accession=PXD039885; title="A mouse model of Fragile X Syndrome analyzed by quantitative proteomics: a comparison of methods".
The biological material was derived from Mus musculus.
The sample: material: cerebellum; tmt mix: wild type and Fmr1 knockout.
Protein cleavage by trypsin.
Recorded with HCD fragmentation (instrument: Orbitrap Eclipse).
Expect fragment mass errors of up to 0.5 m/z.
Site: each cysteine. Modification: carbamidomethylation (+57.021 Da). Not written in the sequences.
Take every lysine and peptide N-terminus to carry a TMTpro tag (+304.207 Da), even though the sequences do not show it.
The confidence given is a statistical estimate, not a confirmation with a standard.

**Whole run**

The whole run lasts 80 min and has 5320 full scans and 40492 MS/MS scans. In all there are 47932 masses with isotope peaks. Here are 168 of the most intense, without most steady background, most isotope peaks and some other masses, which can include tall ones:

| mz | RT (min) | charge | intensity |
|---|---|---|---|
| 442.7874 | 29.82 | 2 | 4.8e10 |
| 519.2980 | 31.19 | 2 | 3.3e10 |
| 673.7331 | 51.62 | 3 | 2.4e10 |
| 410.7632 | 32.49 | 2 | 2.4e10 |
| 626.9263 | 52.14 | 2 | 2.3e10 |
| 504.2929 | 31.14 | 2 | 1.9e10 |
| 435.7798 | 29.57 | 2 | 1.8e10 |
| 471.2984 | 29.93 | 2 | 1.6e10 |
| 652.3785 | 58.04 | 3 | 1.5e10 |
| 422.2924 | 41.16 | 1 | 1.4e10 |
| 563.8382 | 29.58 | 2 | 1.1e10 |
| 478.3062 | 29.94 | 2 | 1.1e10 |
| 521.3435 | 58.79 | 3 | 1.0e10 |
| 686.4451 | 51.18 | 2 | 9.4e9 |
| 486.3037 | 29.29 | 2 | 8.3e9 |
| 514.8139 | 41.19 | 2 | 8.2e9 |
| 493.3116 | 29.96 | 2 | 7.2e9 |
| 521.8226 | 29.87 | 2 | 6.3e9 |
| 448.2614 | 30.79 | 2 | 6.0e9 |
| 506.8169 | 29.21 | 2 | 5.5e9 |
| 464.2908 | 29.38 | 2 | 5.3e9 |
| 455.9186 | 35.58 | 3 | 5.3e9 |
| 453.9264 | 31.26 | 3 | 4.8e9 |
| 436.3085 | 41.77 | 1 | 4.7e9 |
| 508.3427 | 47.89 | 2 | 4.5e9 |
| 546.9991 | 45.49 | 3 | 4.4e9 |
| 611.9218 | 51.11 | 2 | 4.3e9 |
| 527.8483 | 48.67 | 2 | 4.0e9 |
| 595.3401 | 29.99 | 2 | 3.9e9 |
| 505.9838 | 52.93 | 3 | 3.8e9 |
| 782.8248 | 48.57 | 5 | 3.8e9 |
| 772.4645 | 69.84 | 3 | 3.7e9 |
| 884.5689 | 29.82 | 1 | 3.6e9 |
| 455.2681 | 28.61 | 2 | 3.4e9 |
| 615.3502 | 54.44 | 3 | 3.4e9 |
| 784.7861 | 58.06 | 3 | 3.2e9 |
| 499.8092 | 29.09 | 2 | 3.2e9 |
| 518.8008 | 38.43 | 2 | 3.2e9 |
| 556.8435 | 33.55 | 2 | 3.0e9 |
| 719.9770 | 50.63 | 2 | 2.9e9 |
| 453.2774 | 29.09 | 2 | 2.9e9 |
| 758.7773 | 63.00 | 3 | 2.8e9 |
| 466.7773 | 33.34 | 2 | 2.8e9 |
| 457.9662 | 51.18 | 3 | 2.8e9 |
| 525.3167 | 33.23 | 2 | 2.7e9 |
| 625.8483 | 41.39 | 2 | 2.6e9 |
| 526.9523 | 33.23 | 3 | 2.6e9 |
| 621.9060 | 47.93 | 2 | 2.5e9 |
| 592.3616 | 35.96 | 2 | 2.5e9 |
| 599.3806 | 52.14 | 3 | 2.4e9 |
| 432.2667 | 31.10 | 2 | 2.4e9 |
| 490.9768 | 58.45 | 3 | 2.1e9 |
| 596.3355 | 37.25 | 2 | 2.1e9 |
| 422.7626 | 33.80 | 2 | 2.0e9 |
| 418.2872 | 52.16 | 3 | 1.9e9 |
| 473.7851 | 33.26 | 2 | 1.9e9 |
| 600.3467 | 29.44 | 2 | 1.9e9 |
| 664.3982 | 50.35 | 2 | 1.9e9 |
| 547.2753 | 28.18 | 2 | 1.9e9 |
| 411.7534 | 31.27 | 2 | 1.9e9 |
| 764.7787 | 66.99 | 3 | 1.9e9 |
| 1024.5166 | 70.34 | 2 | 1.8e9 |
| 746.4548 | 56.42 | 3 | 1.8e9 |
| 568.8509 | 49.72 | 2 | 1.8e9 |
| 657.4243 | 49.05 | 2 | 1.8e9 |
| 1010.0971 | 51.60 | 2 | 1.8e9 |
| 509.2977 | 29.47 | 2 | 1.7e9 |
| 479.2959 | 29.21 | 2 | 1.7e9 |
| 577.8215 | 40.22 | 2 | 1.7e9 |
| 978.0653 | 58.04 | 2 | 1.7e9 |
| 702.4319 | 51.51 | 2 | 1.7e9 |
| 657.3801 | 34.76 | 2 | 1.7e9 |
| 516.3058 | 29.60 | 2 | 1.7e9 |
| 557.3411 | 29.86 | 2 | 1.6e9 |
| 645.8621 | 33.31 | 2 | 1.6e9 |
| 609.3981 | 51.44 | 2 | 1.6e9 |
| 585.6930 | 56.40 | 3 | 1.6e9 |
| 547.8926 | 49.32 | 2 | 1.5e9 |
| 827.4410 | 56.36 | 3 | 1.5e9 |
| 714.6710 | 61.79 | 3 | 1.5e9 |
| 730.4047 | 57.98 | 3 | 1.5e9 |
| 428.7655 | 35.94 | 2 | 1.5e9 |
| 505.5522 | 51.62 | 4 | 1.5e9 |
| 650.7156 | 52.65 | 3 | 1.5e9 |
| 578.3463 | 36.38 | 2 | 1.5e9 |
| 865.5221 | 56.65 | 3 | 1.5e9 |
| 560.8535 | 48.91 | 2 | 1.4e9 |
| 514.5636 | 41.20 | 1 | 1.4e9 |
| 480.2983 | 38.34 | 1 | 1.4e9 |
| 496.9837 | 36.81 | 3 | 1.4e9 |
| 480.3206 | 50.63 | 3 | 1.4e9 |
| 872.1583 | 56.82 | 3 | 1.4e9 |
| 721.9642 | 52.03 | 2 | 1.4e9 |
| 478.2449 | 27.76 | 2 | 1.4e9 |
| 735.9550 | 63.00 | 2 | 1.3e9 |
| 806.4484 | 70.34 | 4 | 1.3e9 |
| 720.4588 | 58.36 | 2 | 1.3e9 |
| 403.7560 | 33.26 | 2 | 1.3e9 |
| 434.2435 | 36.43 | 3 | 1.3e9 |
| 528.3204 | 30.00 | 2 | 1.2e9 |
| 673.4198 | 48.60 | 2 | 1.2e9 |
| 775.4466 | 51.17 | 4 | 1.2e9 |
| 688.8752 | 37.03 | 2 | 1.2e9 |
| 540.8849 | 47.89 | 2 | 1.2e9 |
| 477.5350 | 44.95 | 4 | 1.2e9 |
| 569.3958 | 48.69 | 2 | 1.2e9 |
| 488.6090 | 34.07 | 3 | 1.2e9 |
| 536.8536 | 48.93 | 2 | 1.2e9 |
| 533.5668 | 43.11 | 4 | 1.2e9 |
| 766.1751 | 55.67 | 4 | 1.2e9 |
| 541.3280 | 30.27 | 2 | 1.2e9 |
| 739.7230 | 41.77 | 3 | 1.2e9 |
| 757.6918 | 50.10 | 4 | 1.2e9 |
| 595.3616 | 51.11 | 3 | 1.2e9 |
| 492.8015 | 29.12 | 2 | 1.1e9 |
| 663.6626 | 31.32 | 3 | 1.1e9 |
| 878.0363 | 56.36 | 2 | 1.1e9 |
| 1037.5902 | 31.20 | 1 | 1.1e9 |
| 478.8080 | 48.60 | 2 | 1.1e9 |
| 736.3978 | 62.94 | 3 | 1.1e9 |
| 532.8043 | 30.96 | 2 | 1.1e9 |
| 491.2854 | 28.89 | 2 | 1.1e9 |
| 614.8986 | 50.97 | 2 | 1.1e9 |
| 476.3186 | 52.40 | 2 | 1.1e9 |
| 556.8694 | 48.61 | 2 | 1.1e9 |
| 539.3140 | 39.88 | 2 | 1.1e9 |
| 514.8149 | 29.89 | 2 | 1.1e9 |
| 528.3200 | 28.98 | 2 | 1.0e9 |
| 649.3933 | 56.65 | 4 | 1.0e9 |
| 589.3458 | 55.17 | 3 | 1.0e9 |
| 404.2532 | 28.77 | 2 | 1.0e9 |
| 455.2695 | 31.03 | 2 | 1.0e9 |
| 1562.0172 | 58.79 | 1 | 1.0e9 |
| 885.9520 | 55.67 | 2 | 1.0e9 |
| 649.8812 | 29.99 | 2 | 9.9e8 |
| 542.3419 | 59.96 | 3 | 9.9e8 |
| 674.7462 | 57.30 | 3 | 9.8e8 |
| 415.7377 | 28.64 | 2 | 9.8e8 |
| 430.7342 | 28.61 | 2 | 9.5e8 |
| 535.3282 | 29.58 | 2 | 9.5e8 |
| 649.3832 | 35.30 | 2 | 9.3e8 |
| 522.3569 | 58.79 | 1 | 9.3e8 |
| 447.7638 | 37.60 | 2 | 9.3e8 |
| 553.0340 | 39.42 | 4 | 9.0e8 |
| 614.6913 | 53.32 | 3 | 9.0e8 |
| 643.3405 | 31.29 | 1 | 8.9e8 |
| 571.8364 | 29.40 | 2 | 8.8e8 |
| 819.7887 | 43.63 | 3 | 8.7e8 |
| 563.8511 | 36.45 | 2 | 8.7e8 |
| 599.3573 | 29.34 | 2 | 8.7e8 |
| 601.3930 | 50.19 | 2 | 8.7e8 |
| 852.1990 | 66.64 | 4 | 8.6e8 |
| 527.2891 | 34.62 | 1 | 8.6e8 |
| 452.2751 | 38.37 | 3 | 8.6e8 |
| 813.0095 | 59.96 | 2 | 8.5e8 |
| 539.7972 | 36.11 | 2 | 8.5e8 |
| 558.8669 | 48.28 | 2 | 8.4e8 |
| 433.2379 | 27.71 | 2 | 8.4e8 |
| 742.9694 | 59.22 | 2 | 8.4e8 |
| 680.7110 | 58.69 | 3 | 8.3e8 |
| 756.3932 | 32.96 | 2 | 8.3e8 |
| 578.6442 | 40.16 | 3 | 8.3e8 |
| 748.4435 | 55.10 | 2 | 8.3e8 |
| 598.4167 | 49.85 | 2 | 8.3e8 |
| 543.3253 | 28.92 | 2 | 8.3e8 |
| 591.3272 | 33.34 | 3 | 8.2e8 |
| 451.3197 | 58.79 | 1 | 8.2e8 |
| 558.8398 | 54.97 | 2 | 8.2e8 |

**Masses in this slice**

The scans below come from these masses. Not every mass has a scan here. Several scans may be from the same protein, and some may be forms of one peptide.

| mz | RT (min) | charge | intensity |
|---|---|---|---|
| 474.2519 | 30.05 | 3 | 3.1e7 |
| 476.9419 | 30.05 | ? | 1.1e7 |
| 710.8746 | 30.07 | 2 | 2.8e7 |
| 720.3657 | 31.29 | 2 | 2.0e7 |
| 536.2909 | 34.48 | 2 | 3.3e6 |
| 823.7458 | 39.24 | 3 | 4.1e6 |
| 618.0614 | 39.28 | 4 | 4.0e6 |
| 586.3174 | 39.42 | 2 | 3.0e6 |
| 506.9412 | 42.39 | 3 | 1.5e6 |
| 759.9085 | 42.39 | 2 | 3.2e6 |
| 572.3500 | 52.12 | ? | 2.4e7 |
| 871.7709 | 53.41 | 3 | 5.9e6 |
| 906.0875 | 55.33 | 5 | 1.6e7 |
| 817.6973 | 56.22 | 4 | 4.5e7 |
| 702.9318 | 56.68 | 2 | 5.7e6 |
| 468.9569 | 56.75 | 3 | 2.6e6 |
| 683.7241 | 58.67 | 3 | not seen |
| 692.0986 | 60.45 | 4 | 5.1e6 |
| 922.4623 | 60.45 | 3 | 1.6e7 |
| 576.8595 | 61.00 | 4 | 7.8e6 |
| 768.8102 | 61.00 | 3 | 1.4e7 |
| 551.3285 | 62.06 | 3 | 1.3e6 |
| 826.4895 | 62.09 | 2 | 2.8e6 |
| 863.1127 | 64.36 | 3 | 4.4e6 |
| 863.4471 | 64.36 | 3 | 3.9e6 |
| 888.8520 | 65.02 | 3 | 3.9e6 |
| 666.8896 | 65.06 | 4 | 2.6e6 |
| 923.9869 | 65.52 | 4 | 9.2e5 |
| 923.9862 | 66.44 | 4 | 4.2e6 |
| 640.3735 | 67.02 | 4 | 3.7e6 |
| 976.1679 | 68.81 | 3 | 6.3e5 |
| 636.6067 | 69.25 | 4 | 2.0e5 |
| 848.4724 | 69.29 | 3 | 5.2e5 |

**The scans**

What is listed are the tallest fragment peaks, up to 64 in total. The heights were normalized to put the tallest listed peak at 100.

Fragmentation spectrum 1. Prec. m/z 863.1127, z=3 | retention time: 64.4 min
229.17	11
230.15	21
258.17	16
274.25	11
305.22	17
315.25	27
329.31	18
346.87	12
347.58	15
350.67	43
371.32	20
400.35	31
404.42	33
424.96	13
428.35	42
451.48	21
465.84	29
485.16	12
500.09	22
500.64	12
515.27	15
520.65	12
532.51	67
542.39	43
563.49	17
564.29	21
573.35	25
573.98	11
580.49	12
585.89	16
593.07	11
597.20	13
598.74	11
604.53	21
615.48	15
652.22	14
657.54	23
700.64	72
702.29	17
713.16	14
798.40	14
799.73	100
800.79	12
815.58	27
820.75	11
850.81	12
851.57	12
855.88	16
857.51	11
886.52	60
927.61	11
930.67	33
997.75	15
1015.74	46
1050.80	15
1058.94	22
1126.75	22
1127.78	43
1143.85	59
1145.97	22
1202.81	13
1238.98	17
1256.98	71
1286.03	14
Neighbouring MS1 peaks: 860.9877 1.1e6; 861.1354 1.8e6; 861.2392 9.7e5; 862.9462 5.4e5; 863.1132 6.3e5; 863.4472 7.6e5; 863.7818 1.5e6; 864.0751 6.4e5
What it could be:
1. VQPAVMQSWLQEALSDSTHR, probability 99%
Source protein: Conserved oligomeric Golgi complex subunit 2 (Cog2, Q921L5)
Fragment assignments:
404.42: b1
500.64: y4
532.51: b2
615.48: y5
700.64: b4
799.73: b5
800.79: b5 M+1
815.58: y7
851.57: b12^2
857.51: precursor-18^3
886.52: y8
930.67: b6
997.75: y9-18
1015.74: y9
1058.94: b7
1127.78: b8-18
1143.85: y10
1145.97: b8
1256.98: y11

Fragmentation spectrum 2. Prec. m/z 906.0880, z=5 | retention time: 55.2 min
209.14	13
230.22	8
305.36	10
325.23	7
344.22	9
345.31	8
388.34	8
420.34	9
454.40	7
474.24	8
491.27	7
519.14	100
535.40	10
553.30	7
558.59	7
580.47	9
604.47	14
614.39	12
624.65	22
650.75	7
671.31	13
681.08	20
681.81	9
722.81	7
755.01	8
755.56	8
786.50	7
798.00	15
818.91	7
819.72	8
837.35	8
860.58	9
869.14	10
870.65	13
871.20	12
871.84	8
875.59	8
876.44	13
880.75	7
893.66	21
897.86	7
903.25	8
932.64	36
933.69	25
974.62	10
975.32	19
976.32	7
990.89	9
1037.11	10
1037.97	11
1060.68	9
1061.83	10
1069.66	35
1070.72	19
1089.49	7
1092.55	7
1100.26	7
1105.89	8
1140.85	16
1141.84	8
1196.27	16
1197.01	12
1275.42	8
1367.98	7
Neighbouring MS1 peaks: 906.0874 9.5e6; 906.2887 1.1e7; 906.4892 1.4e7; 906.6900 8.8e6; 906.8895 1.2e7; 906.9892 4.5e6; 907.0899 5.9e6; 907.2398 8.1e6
What it could be:
1. DAIKPNLM[+15.9949]QTLEGTPVFVHAGPFANIAHGNSSIIADR, probability 90%
Source protein: C-1-tetrahydrofolate synthase, cytoplasmic (Mthfd1, Q922D8)
Fragment assignments:
344.22: y3-17
420.34: b1
474.24: y4
491.27: b2
519.14: b4^2
535.40: y10^2
604.47: b3
624.65: b6^2
681.08: b7^2
818.91: b9^2
869.14: b10^2
870.65: y17^2
875.59: y8
932.64: y9
933.69: y9 M+1
974.62: y19^2
1069.66: y10
1070.72: y10 M+1
1105.89: a5
1140.85: y11
1141.84: y11 M+1
1367.98: y13

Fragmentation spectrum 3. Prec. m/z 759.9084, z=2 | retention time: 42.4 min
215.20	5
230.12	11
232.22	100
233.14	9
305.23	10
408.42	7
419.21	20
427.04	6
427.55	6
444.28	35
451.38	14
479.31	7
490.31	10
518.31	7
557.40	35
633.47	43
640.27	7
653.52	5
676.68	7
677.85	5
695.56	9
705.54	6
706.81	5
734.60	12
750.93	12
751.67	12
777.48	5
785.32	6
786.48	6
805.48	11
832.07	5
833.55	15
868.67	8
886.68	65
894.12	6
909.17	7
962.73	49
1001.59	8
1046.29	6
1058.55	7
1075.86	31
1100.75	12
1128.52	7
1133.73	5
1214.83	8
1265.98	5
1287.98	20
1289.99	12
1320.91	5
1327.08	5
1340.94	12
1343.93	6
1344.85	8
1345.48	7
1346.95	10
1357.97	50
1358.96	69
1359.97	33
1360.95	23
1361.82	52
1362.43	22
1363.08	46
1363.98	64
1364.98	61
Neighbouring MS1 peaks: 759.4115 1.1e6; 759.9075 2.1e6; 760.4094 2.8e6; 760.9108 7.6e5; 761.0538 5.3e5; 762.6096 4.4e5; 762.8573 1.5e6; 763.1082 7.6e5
What it could be:
1. NVDTVEIPDGR, probability 99%
Source protein: Immunity-related GTPase family Q protein (Irgq, Q8VIM9)
Fragment assignments:
215.20: y2-17
232.22: y2
419.21: b1
444.28: y4
490.31: a2
518.31: b2
557.40: y5
633.47: b3
734.60: b4
750.93: precursor-18^2
833.55: b5
868.67: y8-18
886.68: y8
962.73: b6
1001.59: y9
1075.86: b7
1100.75: y10
1287.98: b9
1344.85: b10

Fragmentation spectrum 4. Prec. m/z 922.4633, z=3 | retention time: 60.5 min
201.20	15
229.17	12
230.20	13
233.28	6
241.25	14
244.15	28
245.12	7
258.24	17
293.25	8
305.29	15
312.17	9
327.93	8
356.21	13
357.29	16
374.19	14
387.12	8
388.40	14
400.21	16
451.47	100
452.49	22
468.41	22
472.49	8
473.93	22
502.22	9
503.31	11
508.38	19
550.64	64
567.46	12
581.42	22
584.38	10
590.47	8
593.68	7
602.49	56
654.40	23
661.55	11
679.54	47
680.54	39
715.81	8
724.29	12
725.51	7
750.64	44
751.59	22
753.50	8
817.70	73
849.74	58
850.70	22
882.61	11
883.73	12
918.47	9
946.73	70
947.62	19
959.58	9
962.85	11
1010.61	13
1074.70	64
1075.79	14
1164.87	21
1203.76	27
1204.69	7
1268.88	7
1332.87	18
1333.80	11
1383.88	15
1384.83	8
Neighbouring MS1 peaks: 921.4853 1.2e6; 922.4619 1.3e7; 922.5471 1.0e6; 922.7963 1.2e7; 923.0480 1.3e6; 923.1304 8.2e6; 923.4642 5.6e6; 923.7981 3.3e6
What it could be:
1. M[+15.9949]DSYEQEEDIDQIVAEVK, probability 99%
Source protein: Amyloid-beta A4 precursor protein-binding family A member 1 (Apba1, B2RUJ5)
Fragment assignments:
327.93: b3^2
451.47: y1
550.64: y2
567.46: b2
654.40: b3
661.55: y3-18
679.54: y3
750.64: y4
751.59: y4 M+1
817.70: b4
849.74: y5
850.70: y5 M+1
946.73: b5
947.62: b5 M+1
962.85: y6
1074.70: b6
1075.79: b6 M+1
1203.76: b7
1204.69: b7 M+1
1332.87: b8
1333.80: b8 M+1

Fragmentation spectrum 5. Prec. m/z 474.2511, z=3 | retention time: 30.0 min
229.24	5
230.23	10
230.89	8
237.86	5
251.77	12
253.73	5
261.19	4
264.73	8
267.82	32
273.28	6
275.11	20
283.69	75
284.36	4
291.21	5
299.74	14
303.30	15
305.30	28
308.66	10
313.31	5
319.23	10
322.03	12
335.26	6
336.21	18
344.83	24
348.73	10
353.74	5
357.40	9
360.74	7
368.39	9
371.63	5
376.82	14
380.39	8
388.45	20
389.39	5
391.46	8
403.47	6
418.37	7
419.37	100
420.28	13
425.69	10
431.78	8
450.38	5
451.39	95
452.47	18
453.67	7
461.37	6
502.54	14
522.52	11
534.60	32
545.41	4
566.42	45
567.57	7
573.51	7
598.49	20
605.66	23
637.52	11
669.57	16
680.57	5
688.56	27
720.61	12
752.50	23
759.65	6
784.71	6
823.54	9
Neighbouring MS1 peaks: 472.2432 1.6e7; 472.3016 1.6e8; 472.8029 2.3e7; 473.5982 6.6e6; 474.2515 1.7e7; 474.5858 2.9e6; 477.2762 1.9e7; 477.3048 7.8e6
What it could be:
1. NM[+15.9949]ADAM[+15.9949]K, probability 99%
Source protein: ATP-citrate synthase (Acly, Q91V92)
Fragment assignments:
299.74: y2^2
335.26: y3^2
376.82: b4^2
391.46: a1
419.37: b1
420.28: b1 M+1
451.39: y1
452.47: y1 M+1
566.42: b2
567.57: b2 M+1
598.49: y2
637.52: b3
669.57: y3
752.50: b4
823.54: b5

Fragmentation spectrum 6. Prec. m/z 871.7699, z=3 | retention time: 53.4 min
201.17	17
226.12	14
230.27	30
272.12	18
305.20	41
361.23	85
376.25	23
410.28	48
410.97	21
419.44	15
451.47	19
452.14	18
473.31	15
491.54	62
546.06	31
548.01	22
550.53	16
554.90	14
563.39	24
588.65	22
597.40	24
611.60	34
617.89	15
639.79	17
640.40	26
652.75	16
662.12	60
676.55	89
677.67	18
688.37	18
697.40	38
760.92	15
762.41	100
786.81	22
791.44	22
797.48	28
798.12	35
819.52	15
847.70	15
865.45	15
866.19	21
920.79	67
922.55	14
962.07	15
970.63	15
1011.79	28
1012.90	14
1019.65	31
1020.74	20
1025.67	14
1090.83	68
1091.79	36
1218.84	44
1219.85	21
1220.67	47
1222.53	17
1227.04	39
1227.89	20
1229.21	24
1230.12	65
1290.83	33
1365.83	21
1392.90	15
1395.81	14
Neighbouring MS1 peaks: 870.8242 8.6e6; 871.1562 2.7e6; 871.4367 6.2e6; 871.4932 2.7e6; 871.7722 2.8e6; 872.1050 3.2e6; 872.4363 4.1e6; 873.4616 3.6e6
What it could be:
1. NREDTSTLTAEAVEDLSDSVR with an M+1 precursor, probability 99%
Source protein: Uncharacterized protein KIAA0232 (Kiaa0232, Q80U59)
Fragment assignments:
361.23: y3
410.28: b4^2
419.44: b1
546.06: y10^2
554.90: b7^2
563.39: y5
611.60: b8^2
662.12: b9^2
676.55: y6
677.67: y6 M+1
697.40: b10^2
791.44: y7
797.48: b12^2
819.52: b4
920.79: y8 or b5
1019.65: y9
1020.74: y9 M+1
1025.67: b16^2
1090.83: y10
1091.79: y10 M+1
1290.83: y12

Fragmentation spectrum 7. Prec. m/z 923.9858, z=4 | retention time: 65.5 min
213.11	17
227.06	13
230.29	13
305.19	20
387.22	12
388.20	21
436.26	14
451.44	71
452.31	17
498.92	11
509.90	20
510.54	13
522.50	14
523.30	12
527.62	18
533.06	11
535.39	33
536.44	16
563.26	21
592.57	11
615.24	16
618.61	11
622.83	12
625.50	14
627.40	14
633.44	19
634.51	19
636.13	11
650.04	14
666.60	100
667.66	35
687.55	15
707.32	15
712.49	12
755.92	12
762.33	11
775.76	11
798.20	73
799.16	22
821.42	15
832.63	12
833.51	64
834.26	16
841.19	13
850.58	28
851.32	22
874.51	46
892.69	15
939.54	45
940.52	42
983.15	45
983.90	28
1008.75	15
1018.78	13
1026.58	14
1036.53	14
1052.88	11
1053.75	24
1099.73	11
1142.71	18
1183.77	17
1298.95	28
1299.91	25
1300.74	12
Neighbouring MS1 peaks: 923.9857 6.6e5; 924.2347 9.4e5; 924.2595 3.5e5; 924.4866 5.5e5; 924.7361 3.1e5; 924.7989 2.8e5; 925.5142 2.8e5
What it could be:
1. MVMPSWFDLM[+15.9949]GLSPDAPEDEAGIKK, probability 99%
Source protein: Acyl-protein thioesterase 2 (Lypla2, Q9WTL7)
Fragment assignments:
436.26: b1
451.44: y1
452.31: y1 M+1
498.92: y3^2
527.62: y4^2
535.39: b2
536.44: b2 M+1
563.26: y5^2
666.60: b3
667.66: b3 M+1
798.20: y9^2
832.63: b5-18
833.51: y10^2
850.58: b5
939.54: y12^2
983.15: y13^2
1036.53: b6
1053.75: y4
1183.77: b7

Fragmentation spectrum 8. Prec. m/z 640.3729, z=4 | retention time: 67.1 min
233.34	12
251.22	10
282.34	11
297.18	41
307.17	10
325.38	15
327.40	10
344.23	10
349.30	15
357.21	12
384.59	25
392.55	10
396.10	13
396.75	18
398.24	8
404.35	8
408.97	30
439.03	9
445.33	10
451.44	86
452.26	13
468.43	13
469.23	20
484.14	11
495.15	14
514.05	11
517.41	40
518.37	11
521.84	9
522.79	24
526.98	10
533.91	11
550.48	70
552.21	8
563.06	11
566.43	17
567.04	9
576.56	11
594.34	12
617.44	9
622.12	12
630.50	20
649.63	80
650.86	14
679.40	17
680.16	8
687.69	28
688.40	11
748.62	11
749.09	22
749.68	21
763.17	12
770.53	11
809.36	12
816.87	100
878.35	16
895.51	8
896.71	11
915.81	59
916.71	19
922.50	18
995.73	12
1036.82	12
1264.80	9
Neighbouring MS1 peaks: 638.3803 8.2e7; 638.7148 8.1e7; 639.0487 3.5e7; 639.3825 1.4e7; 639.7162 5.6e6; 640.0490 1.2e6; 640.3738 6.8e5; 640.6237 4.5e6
What it could be:
1. VILGEVFSDYSPAQVVVK, probability 99%
Source protein: Serine/threonine-protein kinase LMTK3 (Lmtk3, Q5XJV6)
Fragment assignments:
325.38: y3^2
404.35: b1
408.97: b5^2
439.03: y5^2
451.44: y1
452.26: y1 M+1
517.41: b2
518.37: b2 M+1
550.48: y2
630.50: b3
649.63: y3
687.69: b4
748.62: y4
749.09: y11^2 or b11-18^2
816.87: b5
915.81: b6
916.71: b6 M+1
1264.80: b9

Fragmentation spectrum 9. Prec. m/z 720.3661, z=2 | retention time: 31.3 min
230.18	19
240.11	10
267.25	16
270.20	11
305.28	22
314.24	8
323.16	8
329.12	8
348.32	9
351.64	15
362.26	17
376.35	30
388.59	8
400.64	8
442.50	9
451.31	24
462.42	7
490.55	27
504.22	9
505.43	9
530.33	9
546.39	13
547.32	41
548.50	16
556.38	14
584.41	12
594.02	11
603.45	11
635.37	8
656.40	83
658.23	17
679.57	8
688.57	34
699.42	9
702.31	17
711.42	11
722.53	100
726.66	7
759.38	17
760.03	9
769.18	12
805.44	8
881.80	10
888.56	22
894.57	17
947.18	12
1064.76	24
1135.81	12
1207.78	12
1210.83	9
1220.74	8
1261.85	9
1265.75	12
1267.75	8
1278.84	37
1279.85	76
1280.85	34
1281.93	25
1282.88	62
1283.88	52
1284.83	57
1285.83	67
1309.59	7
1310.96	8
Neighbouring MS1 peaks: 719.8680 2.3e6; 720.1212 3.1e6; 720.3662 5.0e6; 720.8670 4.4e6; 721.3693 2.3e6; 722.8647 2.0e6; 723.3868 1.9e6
What it could be:
1. AGIGDSGCTAAR, probability 90%
Source protein: Immunity-related GTPase family Q protein (Irgq, Q8VIM9)
Fragment assignments:
348.32: a1
376.35: b1
400.64: y4-18
546.39: b3
603.45: b4
635.37: y6
711.42: precursor-18^2
722.53: y7
805.44: b6
894.57: y9
1064.76: y11
1265.75: b11

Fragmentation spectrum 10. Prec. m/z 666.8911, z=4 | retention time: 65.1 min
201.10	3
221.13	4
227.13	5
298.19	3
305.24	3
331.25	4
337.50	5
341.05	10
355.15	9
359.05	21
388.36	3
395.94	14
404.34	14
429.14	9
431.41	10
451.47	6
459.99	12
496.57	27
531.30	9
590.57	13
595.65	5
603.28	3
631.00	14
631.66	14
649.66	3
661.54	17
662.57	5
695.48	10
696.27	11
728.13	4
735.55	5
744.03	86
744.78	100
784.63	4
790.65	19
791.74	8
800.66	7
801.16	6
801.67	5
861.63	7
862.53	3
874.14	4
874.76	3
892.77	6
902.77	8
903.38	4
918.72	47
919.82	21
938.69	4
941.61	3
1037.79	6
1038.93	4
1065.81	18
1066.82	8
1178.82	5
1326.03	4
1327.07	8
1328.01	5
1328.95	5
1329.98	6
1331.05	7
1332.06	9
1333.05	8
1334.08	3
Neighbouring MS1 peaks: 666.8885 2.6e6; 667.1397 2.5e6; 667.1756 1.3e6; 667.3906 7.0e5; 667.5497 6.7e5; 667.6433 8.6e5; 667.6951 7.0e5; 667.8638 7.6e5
What it could be:
1. VWAEAGFLPEAELLNLRK, probability 99%
Source protein: Transketolase (Tkt, P40142)
Fragment assignments:
395.94: b4^2
404.34: b1
431.41: b5^2
451.47: y1
459.99: b6^2
496.57: y10^3
531.30: y6^2
590.57: b2
595.65: y7^2
631.00: y8^2
661.54: b3
662.57: b3 M+1
695.48: y9^2
744.03: y10^2
790.65: b4
800.66: y11^2
861.63: b5
862.53: b5 M+1
874.14: y12^2
902.77: y13^2
918.72: b6
919.82: b6 M+1
1037.79: a7
1065.81: b7
1066.82: b7 M+1
1178.82: b8

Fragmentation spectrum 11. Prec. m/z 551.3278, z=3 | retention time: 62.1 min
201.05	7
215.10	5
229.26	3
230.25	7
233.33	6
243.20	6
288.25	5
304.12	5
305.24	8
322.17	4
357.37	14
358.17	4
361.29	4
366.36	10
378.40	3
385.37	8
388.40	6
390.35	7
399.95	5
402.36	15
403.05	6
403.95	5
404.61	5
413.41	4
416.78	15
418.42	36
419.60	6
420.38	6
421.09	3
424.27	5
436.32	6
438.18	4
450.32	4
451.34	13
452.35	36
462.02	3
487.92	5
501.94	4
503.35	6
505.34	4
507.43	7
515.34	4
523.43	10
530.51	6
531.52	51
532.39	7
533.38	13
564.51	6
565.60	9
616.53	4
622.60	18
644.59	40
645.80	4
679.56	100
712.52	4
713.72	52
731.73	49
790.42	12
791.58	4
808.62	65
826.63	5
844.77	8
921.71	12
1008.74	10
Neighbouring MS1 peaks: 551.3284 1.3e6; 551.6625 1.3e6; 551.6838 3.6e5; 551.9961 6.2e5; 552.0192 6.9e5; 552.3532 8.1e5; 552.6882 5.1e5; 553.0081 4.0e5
What it could be:
1. LILSLEGGYNLR, probability 99%
Source protein: Protein deacetylase HDAC6 (Hdac6, Q9Z2V5)
Fragment assignments:
366.36: b4^2
385.37: y3-17
402.36: y3
418.42: b1
419.60: b1 M+1
531.52: b2
532.39: b2 M+1
565.60: y4
622.60: y5
644.59: b3
679.56: y6
713.72: b4-18
731.73: b4
808.62: y7
844.77: b5
921.71: y8
1008.74: y9

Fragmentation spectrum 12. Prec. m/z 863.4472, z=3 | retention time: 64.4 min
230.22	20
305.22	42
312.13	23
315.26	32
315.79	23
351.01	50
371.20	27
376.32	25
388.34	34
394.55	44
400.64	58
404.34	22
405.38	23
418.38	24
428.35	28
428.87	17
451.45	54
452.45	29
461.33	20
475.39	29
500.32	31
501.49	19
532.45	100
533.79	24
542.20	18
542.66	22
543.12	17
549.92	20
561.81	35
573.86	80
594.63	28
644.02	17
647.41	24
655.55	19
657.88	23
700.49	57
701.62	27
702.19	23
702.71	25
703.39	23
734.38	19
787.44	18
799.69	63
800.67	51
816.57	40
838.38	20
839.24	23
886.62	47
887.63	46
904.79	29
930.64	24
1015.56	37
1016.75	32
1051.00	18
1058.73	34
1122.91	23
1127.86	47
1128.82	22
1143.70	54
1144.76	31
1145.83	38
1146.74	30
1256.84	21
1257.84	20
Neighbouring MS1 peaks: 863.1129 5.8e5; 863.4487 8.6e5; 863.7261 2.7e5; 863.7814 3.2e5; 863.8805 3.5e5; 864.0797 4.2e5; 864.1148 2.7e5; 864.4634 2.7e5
What it could be:
1. VQPAVMQSWLQEALSDSTHR with an M+1 precursor, probability 99%
Source protein: Conserved oligomeric Golgi complex subunit 2 (Cog2, Q921L5)
Fragment assignments:
312.13: y2
404.34: b1
500.32: y4
532.45: b2
700.49: b4
701.62: b4 M+1
702.19: y6
799.69: b5
886.62: y8
930.64: b6
1015.56: y9
1058.73: b7
1143.70: y10
1144.76: y10 M+1
1145.83: b8
1146.74: b8 M+1
1256.84: y11
1257.84: y11 M+1

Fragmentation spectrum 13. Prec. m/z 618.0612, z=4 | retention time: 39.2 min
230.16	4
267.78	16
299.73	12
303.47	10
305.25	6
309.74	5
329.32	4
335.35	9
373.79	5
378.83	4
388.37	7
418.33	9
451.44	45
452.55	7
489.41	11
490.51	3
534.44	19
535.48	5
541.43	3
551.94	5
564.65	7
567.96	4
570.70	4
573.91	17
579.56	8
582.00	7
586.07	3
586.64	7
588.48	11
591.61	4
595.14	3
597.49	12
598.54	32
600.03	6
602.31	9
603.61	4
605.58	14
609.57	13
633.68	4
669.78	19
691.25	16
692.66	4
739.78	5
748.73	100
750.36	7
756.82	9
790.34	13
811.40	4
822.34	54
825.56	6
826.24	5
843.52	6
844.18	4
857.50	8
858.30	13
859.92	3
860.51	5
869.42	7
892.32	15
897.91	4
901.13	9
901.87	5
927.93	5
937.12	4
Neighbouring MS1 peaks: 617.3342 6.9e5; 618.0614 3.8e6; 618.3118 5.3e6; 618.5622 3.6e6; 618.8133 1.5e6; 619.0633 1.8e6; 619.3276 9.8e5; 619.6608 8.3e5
What it could be:
1. LAEQAERYDDM[+15.9949]ASAM[+15.9949]K, probability 99%
Source protein: 14-3-3 protein eta (Ywhah, P68510)
Fragment assignments:
299.73: y2^2
335.35: y3^2
418.33: b1
451.44: y1
452.55: y1 M+1
489.41: b2
490.51: b2 M+1
598.54: y2
633.68: b8^2
691.25: b9^2
748.73: b10^2
822.34: b11^2
857.50: b12^2
892.32: b13-18^2
901.13: b13^2

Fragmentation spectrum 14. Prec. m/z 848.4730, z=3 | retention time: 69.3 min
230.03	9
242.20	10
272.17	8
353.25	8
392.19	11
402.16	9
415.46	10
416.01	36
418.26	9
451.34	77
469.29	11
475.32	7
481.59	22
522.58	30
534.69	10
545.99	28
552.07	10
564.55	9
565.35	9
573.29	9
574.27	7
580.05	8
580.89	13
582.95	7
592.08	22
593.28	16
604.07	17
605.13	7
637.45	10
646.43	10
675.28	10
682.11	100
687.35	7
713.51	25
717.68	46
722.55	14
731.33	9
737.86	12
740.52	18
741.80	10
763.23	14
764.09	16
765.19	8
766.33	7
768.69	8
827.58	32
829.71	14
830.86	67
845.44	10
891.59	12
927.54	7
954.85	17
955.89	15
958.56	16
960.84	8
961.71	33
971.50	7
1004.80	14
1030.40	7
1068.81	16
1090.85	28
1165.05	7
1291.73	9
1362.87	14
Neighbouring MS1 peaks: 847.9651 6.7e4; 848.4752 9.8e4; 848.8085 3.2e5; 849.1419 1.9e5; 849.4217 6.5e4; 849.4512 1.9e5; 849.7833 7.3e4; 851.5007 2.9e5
What it could be:
1. ALDLLMESNAIIQSM[+15.9949]AAK, probability 99%
Source protein: 2-amino-3-ketobutyrate coenzyme A ligase, mitochondrial (Gcat, O88986)
Fragment assignments:
416.01: b5^2
451.34: y1
481.59: b6^2
522.58: y2
637.45: b9-18^2
646.43: b9^2
682.11: b10^2
717.68: b4
722.55: y4-18
740.52: y4
827.58: y5
830.86: b5
961.71: b6
1068.81: y7
1090.85: b7
1291.73: b9
1362.87: b10

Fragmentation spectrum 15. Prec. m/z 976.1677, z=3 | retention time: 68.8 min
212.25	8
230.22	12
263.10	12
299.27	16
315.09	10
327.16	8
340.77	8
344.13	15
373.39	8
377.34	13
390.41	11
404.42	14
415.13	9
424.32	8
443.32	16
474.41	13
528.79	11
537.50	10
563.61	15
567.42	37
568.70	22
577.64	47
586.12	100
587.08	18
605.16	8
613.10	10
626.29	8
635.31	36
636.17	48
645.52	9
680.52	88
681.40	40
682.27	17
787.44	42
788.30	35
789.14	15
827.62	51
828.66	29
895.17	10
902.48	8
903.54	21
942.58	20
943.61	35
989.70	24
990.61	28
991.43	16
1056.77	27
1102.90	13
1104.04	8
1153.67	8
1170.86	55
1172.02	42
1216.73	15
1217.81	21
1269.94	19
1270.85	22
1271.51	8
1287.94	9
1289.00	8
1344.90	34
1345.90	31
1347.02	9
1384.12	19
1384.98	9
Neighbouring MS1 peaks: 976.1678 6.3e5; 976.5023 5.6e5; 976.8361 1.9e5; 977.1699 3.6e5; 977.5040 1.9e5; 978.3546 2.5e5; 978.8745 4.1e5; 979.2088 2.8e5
What it could be:
1. VYLFDNNVILSGANLSDSYFTNR, probability 99%
Source protein: CDP-diacylglycerol--glycerol-3-phosphate 3-phosphatidyltransferase, mitochondrial (Pgs1, Q8BHF7)
Fragment assignments:
340.77: b3^2
373.39: y3-17
390.41: y3
404.42: b1
537.50: y4
567.42: b2
586.12: b7^2
680.52: b3
681.40: b3 M+1
787.44: y6
827.62: b4
828.66: b4 M+1
902.48: y7
942.58: b5
989.70: y8
1056.77: b6
1102.90: y9
1104.04: y9 M+1
1153.67: b7-17
1170.86: b7
1172.02: b7 M+1
1216.73: y10
1287.94: y11
1289.00: y11 M+1
1344.90: y12
1345.90: y12 M+1

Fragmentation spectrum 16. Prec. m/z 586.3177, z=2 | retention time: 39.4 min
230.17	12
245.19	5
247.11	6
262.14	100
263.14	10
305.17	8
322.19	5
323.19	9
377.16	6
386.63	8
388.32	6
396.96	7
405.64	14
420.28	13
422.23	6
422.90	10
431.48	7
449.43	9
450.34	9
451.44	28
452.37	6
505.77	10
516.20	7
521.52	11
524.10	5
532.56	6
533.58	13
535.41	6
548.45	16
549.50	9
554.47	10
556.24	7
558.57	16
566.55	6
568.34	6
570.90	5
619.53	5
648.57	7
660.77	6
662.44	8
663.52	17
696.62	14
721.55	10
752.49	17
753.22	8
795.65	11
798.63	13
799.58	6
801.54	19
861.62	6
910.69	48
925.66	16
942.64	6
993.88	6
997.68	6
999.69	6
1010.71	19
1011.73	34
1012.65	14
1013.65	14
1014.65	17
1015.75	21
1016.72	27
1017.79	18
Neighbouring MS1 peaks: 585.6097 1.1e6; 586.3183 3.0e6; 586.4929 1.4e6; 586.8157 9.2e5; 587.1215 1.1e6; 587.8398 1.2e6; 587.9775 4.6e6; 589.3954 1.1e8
What it could be:
1. DLYVDSR, probability 95%
Source protein: Uncharacterized protein KIAA0232 (Kiaa0232, Q80U59)
Fragment assignments:
262.14: y2
420.28: b1
533.58: b2
696.62: b3
752.49: y6
795.65: b4
910.69: b5
997.68: b6

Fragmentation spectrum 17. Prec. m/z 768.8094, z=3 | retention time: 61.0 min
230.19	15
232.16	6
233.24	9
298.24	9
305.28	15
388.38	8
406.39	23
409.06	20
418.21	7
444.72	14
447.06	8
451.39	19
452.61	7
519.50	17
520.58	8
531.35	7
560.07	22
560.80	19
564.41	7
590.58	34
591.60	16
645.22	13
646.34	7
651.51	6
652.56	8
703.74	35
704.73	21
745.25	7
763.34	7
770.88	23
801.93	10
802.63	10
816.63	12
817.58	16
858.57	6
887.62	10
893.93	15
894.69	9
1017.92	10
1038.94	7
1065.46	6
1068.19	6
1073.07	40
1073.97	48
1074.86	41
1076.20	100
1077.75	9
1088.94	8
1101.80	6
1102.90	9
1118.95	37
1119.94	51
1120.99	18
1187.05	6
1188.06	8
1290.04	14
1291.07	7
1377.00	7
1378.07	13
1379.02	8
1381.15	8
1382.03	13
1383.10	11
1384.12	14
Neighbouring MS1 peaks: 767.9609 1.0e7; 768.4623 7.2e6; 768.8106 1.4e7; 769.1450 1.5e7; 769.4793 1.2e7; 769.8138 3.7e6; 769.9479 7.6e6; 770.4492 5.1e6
What it could be:
1. TIAIIAEGIPEALTRK, probability 99%
Source protein: ATP-citrate synthase (Acly, Q91V92)
Fragment assignments:
406.39: b1
409.06: b5^2
447.06: y5^2
451.39: y1
519.50: b2
560.07: y7^2
590.58: b3
591.60: b3 M+1
645.22: y9^2
703.74: b4
704.73: b4 M+1
745.25: y11^2
801.93: y12^2
816.63: b5
887.62: b6
893.93: y14^2
1073.97: b8
1074.86: b8 M+1
1101.80: y7-17
1118.95: y7
1187.05: b9

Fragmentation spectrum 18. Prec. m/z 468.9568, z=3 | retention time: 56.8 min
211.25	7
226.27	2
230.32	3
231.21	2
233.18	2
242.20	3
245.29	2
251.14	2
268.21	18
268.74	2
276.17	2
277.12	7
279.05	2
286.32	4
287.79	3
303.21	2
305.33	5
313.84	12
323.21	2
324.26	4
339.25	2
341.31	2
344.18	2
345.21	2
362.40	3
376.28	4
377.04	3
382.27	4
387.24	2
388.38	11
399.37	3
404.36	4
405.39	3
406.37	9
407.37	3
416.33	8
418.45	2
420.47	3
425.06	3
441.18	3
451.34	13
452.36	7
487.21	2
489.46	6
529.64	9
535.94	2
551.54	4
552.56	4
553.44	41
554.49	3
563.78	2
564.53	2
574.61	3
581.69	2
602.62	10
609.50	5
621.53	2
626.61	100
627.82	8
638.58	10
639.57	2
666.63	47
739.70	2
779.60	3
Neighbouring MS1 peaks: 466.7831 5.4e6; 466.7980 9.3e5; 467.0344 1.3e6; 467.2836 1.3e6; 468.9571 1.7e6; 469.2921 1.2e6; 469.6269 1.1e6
What it could be:
1. TM[+15.9949]LLPLLQR, probability 99%
Source protein: CDP-diacylglycerol--glycerol-3-phosphate 3-phosphatidyltransferase, mitochondrial (Pgs1, Q8BHF7)
Fragment assignments:
313.84: y5^2
406.37: b1
407.37: b1 M+1
416.33: y3
529.64: y4
553.44: b2
554.49: b2 M+1
626.61: y5
638.58: a3
666.63: b3
739.70: y6
779.60: b4

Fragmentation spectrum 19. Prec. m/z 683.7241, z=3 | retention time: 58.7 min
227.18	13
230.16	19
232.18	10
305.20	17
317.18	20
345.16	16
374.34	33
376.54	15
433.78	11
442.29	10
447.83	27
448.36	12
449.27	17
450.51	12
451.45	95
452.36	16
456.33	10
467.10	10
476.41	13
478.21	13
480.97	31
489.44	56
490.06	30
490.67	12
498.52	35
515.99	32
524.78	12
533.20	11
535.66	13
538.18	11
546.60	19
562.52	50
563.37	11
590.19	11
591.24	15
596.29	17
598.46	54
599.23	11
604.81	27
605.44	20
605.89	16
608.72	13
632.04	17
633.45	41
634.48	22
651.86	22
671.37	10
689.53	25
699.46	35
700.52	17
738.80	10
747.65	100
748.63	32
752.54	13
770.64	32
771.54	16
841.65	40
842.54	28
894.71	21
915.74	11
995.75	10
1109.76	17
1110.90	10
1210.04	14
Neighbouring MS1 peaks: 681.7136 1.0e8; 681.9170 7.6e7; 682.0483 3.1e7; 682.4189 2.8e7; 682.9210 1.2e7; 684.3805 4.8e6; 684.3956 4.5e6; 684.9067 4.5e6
What it could be:
1. GSIANFTNVAATFK, probability 99%
Source protein: ATP-citrate synthase (Acly, Q91V92)
Fragment assignments:
449.27: b2
451.45: y1
452.36: y1 M+1
489.44: b7-18^2
498.52: b7^2
546.60: b8-18^2
562.52: b3
563.37: b3 M+1
598.46: y2
604.81: b9^2
633.45: b4
634.48: b4 M+1
651.86: y9^2
699.46: y3
700.52: y3 M+1
747.65: b5
748.63: b5 M+1
752.54: y4-18
770.64: y4
771.54: y4 M+1
841.65: y5
894.71: b6
995.75: b7
1109.76: b8
1110.90: b8 M+1

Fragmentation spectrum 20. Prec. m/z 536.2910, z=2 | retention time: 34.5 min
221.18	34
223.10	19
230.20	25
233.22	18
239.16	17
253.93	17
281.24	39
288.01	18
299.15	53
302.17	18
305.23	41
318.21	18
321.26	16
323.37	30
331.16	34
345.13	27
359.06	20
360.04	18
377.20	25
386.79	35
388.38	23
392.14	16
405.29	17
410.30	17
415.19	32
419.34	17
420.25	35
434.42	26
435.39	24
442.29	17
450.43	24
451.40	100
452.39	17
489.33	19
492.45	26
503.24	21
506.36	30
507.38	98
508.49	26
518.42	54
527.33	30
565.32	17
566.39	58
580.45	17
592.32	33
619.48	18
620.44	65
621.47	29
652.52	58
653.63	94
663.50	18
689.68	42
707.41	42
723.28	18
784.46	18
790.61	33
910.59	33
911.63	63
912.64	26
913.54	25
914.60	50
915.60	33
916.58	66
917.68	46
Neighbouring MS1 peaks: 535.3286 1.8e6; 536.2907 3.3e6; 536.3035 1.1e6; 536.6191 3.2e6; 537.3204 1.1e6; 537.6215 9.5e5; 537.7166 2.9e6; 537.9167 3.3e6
What it could be:
1. DSYGGLR, probability 80%
Source protein: Ubiquitin carboxyl-terminal hydrolase 28 (Usp28, Q5I043), if the peptide is right
Fragment assignments:
345.13: y3
420.25: b1
489.33: b2-18
507.38: b2
508.49: b2 M+1
527.33: precursor-18^2
565.32: y5
652.52: y6
784.46: b5

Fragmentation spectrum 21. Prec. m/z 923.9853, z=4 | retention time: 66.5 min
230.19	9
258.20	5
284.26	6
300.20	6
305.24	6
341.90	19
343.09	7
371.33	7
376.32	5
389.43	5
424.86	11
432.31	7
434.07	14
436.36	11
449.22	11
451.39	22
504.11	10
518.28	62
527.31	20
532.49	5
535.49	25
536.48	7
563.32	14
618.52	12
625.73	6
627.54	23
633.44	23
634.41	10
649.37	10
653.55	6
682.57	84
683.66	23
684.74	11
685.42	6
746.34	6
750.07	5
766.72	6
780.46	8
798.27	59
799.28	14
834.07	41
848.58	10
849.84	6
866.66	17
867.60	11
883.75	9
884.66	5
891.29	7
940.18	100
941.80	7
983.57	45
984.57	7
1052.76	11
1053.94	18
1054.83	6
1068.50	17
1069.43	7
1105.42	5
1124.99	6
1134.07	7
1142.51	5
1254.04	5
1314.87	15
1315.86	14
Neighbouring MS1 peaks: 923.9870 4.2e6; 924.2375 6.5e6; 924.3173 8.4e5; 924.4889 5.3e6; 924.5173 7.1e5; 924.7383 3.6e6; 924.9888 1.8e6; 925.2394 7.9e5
Same precursor as scan 7. A modification may sit on another residue here, which would move the fragments between the two sites. The peaks in common include that scan's b1, b2, y1, y4, y5^2 and y9^2.
What it could be:
1. MVM[+15.9949]PSWFDLMGLSPDAPEDEAGIKK, probability 95%
Source protein: Acyl-protein thioesterase 2 (Lypla2, Q9WTL7)
Fragment assignments:
341.90: b3^2
436.36: b1
451.39: y1
535.49: b2
536.48: b2 M+1
563.32: y5^2
682.57: b3
683.66: b3 M+1
798.27: y9^2
848.58: b5-18
866.66: b5
867.60: b5 M+1
883.75: y2
884.66: y2 M+1
891.29: y11^2
1052.76: b6
1053.94: y4
1054.83: y4 M+1
1068.50: y15^2
1124.99: y5
1134.07: y16^2
1254.04: y6
1314.87: b8
1315.86: b8 M+1

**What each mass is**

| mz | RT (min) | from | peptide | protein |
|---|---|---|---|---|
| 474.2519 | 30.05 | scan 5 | NM[+15.9949]ADAM[+15.9949]K | Acly |
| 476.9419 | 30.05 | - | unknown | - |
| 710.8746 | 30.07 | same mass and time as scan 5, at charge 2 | NM[+15.9949]ADAM[+15.9949]K | Acly |
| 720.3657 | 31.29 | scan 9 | AGIGDSGCTAAR | Irgq |
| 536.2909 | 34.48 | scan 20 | DSYGGLR (uncertain) | Usp28, if the peptide is right |
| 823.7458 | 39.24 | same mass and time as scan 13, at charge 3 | LAEQAERYDDM[+15.9949]ASAM[+15.9949]K | Ywhah |
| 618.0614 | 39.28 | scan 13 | LAEQAERYDDM[+15.9949]ASAM[+15.9949]K | Ywhah |
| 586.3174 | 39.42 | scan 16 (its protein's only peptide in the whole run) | DLYVDSR | Kiaa0232 (rests on one peptide) |
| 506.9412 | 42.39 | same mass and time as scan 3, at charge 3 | NVDTVEIPDGR | Irgq |
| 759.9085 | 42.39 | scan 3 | NVDTVEIPDGR | Irgq |
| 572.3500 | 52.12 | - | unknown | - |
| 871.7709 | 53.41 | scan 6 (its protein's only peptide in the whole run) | NREDTSTLTAEAVEDLSDSVR with an M+1 precursor | Kiaa0232 (rests on one peptide) |
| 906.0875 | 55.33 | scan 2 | DAIKPNLM[+15.9949]QTLEGTPVFVHAGPFANIAHGNSSIIADR | Mthfd1 |
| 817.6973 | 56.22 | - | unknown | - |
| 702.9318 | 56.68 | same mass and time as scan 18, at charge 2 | TM[+15.9949]LLPLLQR | Pgs1 |
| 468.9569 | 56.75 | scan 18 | TM[+15.9949]LLPLLQR | Pgs1 |
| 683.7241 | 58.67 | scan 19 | GSIANFTNVAATFK | Acly |
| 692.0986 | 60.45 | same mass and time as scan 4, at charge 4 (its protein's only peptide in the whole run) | M[+15.9949]DSYEQEEDIDQIVAEVK | Apba1 (rests on one peptide) |
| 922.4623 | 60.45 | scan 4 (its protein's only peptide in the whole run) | M[+15.9949]DSYEQEEDIDQIVAEVK | Apba1 (rests on one peptide) |
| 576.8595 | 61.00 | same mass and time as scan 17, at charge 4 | TIAIIAEGIPEALTRK | Acly |
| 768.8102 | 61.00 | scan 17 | TIAIIAEGIPEALTRK | Acly |
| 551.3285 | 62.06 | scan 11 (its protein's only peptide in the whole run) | LILSLEGGYNLR | Hdac6 (rests on one peptide) |
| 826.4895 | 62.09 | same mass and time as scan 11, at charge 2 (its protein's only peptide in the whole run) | LILSLEGGYNLR | Hdac6 (rests on one peptide) |
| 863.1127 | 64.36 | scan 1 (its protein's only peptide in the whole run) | VQPAVMQSWLQEALSDSTHR | Cog2 (rests on one peptide) |
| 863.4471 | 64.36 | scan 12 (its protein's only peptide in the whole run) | VQPAVMQSWLQEALSDSTHR with an M+1 precursor | Cog2 (rests on one peptide) |
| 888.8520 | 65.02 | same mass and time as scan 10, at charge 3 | VWAEAGFLPEAELLNLRK | Tkt |
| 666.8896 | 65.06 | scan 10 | VWAEAGFLPEAELLNLRK | Tkt |
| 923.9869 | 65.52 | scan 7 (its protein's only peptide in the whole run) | MVMPSWFDLM[+15.9949]GLSPDAPEDEAGIKK | Lypla2 (rests on one peptide) |
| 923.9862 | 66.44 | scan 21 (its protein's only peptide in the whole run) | MVM[+15.9949]PSWFDLMGLSPDAPEDEAGIKK | Lypla2 (rests on one peptide) |
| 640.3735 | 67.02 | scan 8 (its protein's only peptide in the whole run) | VILGEVFSDYSPAQVVVK | Lmtk3 (rests on one peptide) |
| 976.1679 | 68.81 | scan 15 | VYLFDNNVILSGANLSDSYFTNR | Pgs1 |
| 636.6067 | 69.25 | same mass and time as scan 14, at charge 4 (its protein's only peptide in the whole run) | ALDLLMESNAIIQSM[+15.9949]AAK | Gcat (rests on one peptide) |
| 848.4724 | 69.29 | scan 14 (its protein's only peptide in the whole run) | ALDLLMESNAIIQSM[+15.9949]AAK | Gcat (rests on one peptide) |

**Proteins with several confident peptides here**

- Scans 3 and 9: 2 peptides of Immunity-related GTPase family Q protein (Irgq, Q8VIM9). These scans cover residues 31-41 and 363-374 of its 583 residues.
- Scans 5, 17 and 19: 3 peptides of ATP-citrate synthase (Acly, Q91V92). These scans cover residues 342-355, 545-551 and 583-598 of its 1091 residues.
- Scans 6 and 16: 2 peptides of Uncharacterized protein KIAA0232 (Kiaa0232, Q80U59). These scans cover residues 387-393 and 428-448 of its 1396 residues.
- Scans 15 and 18: 2 peptides of CDP-diacylglycerol--glycerol-3-phosphate 3-phosphatidyltransferase, mitochondrial (Pgs1, Q8BHF7). These scans cover residues 174-182 and 220-242 of its 553 residues.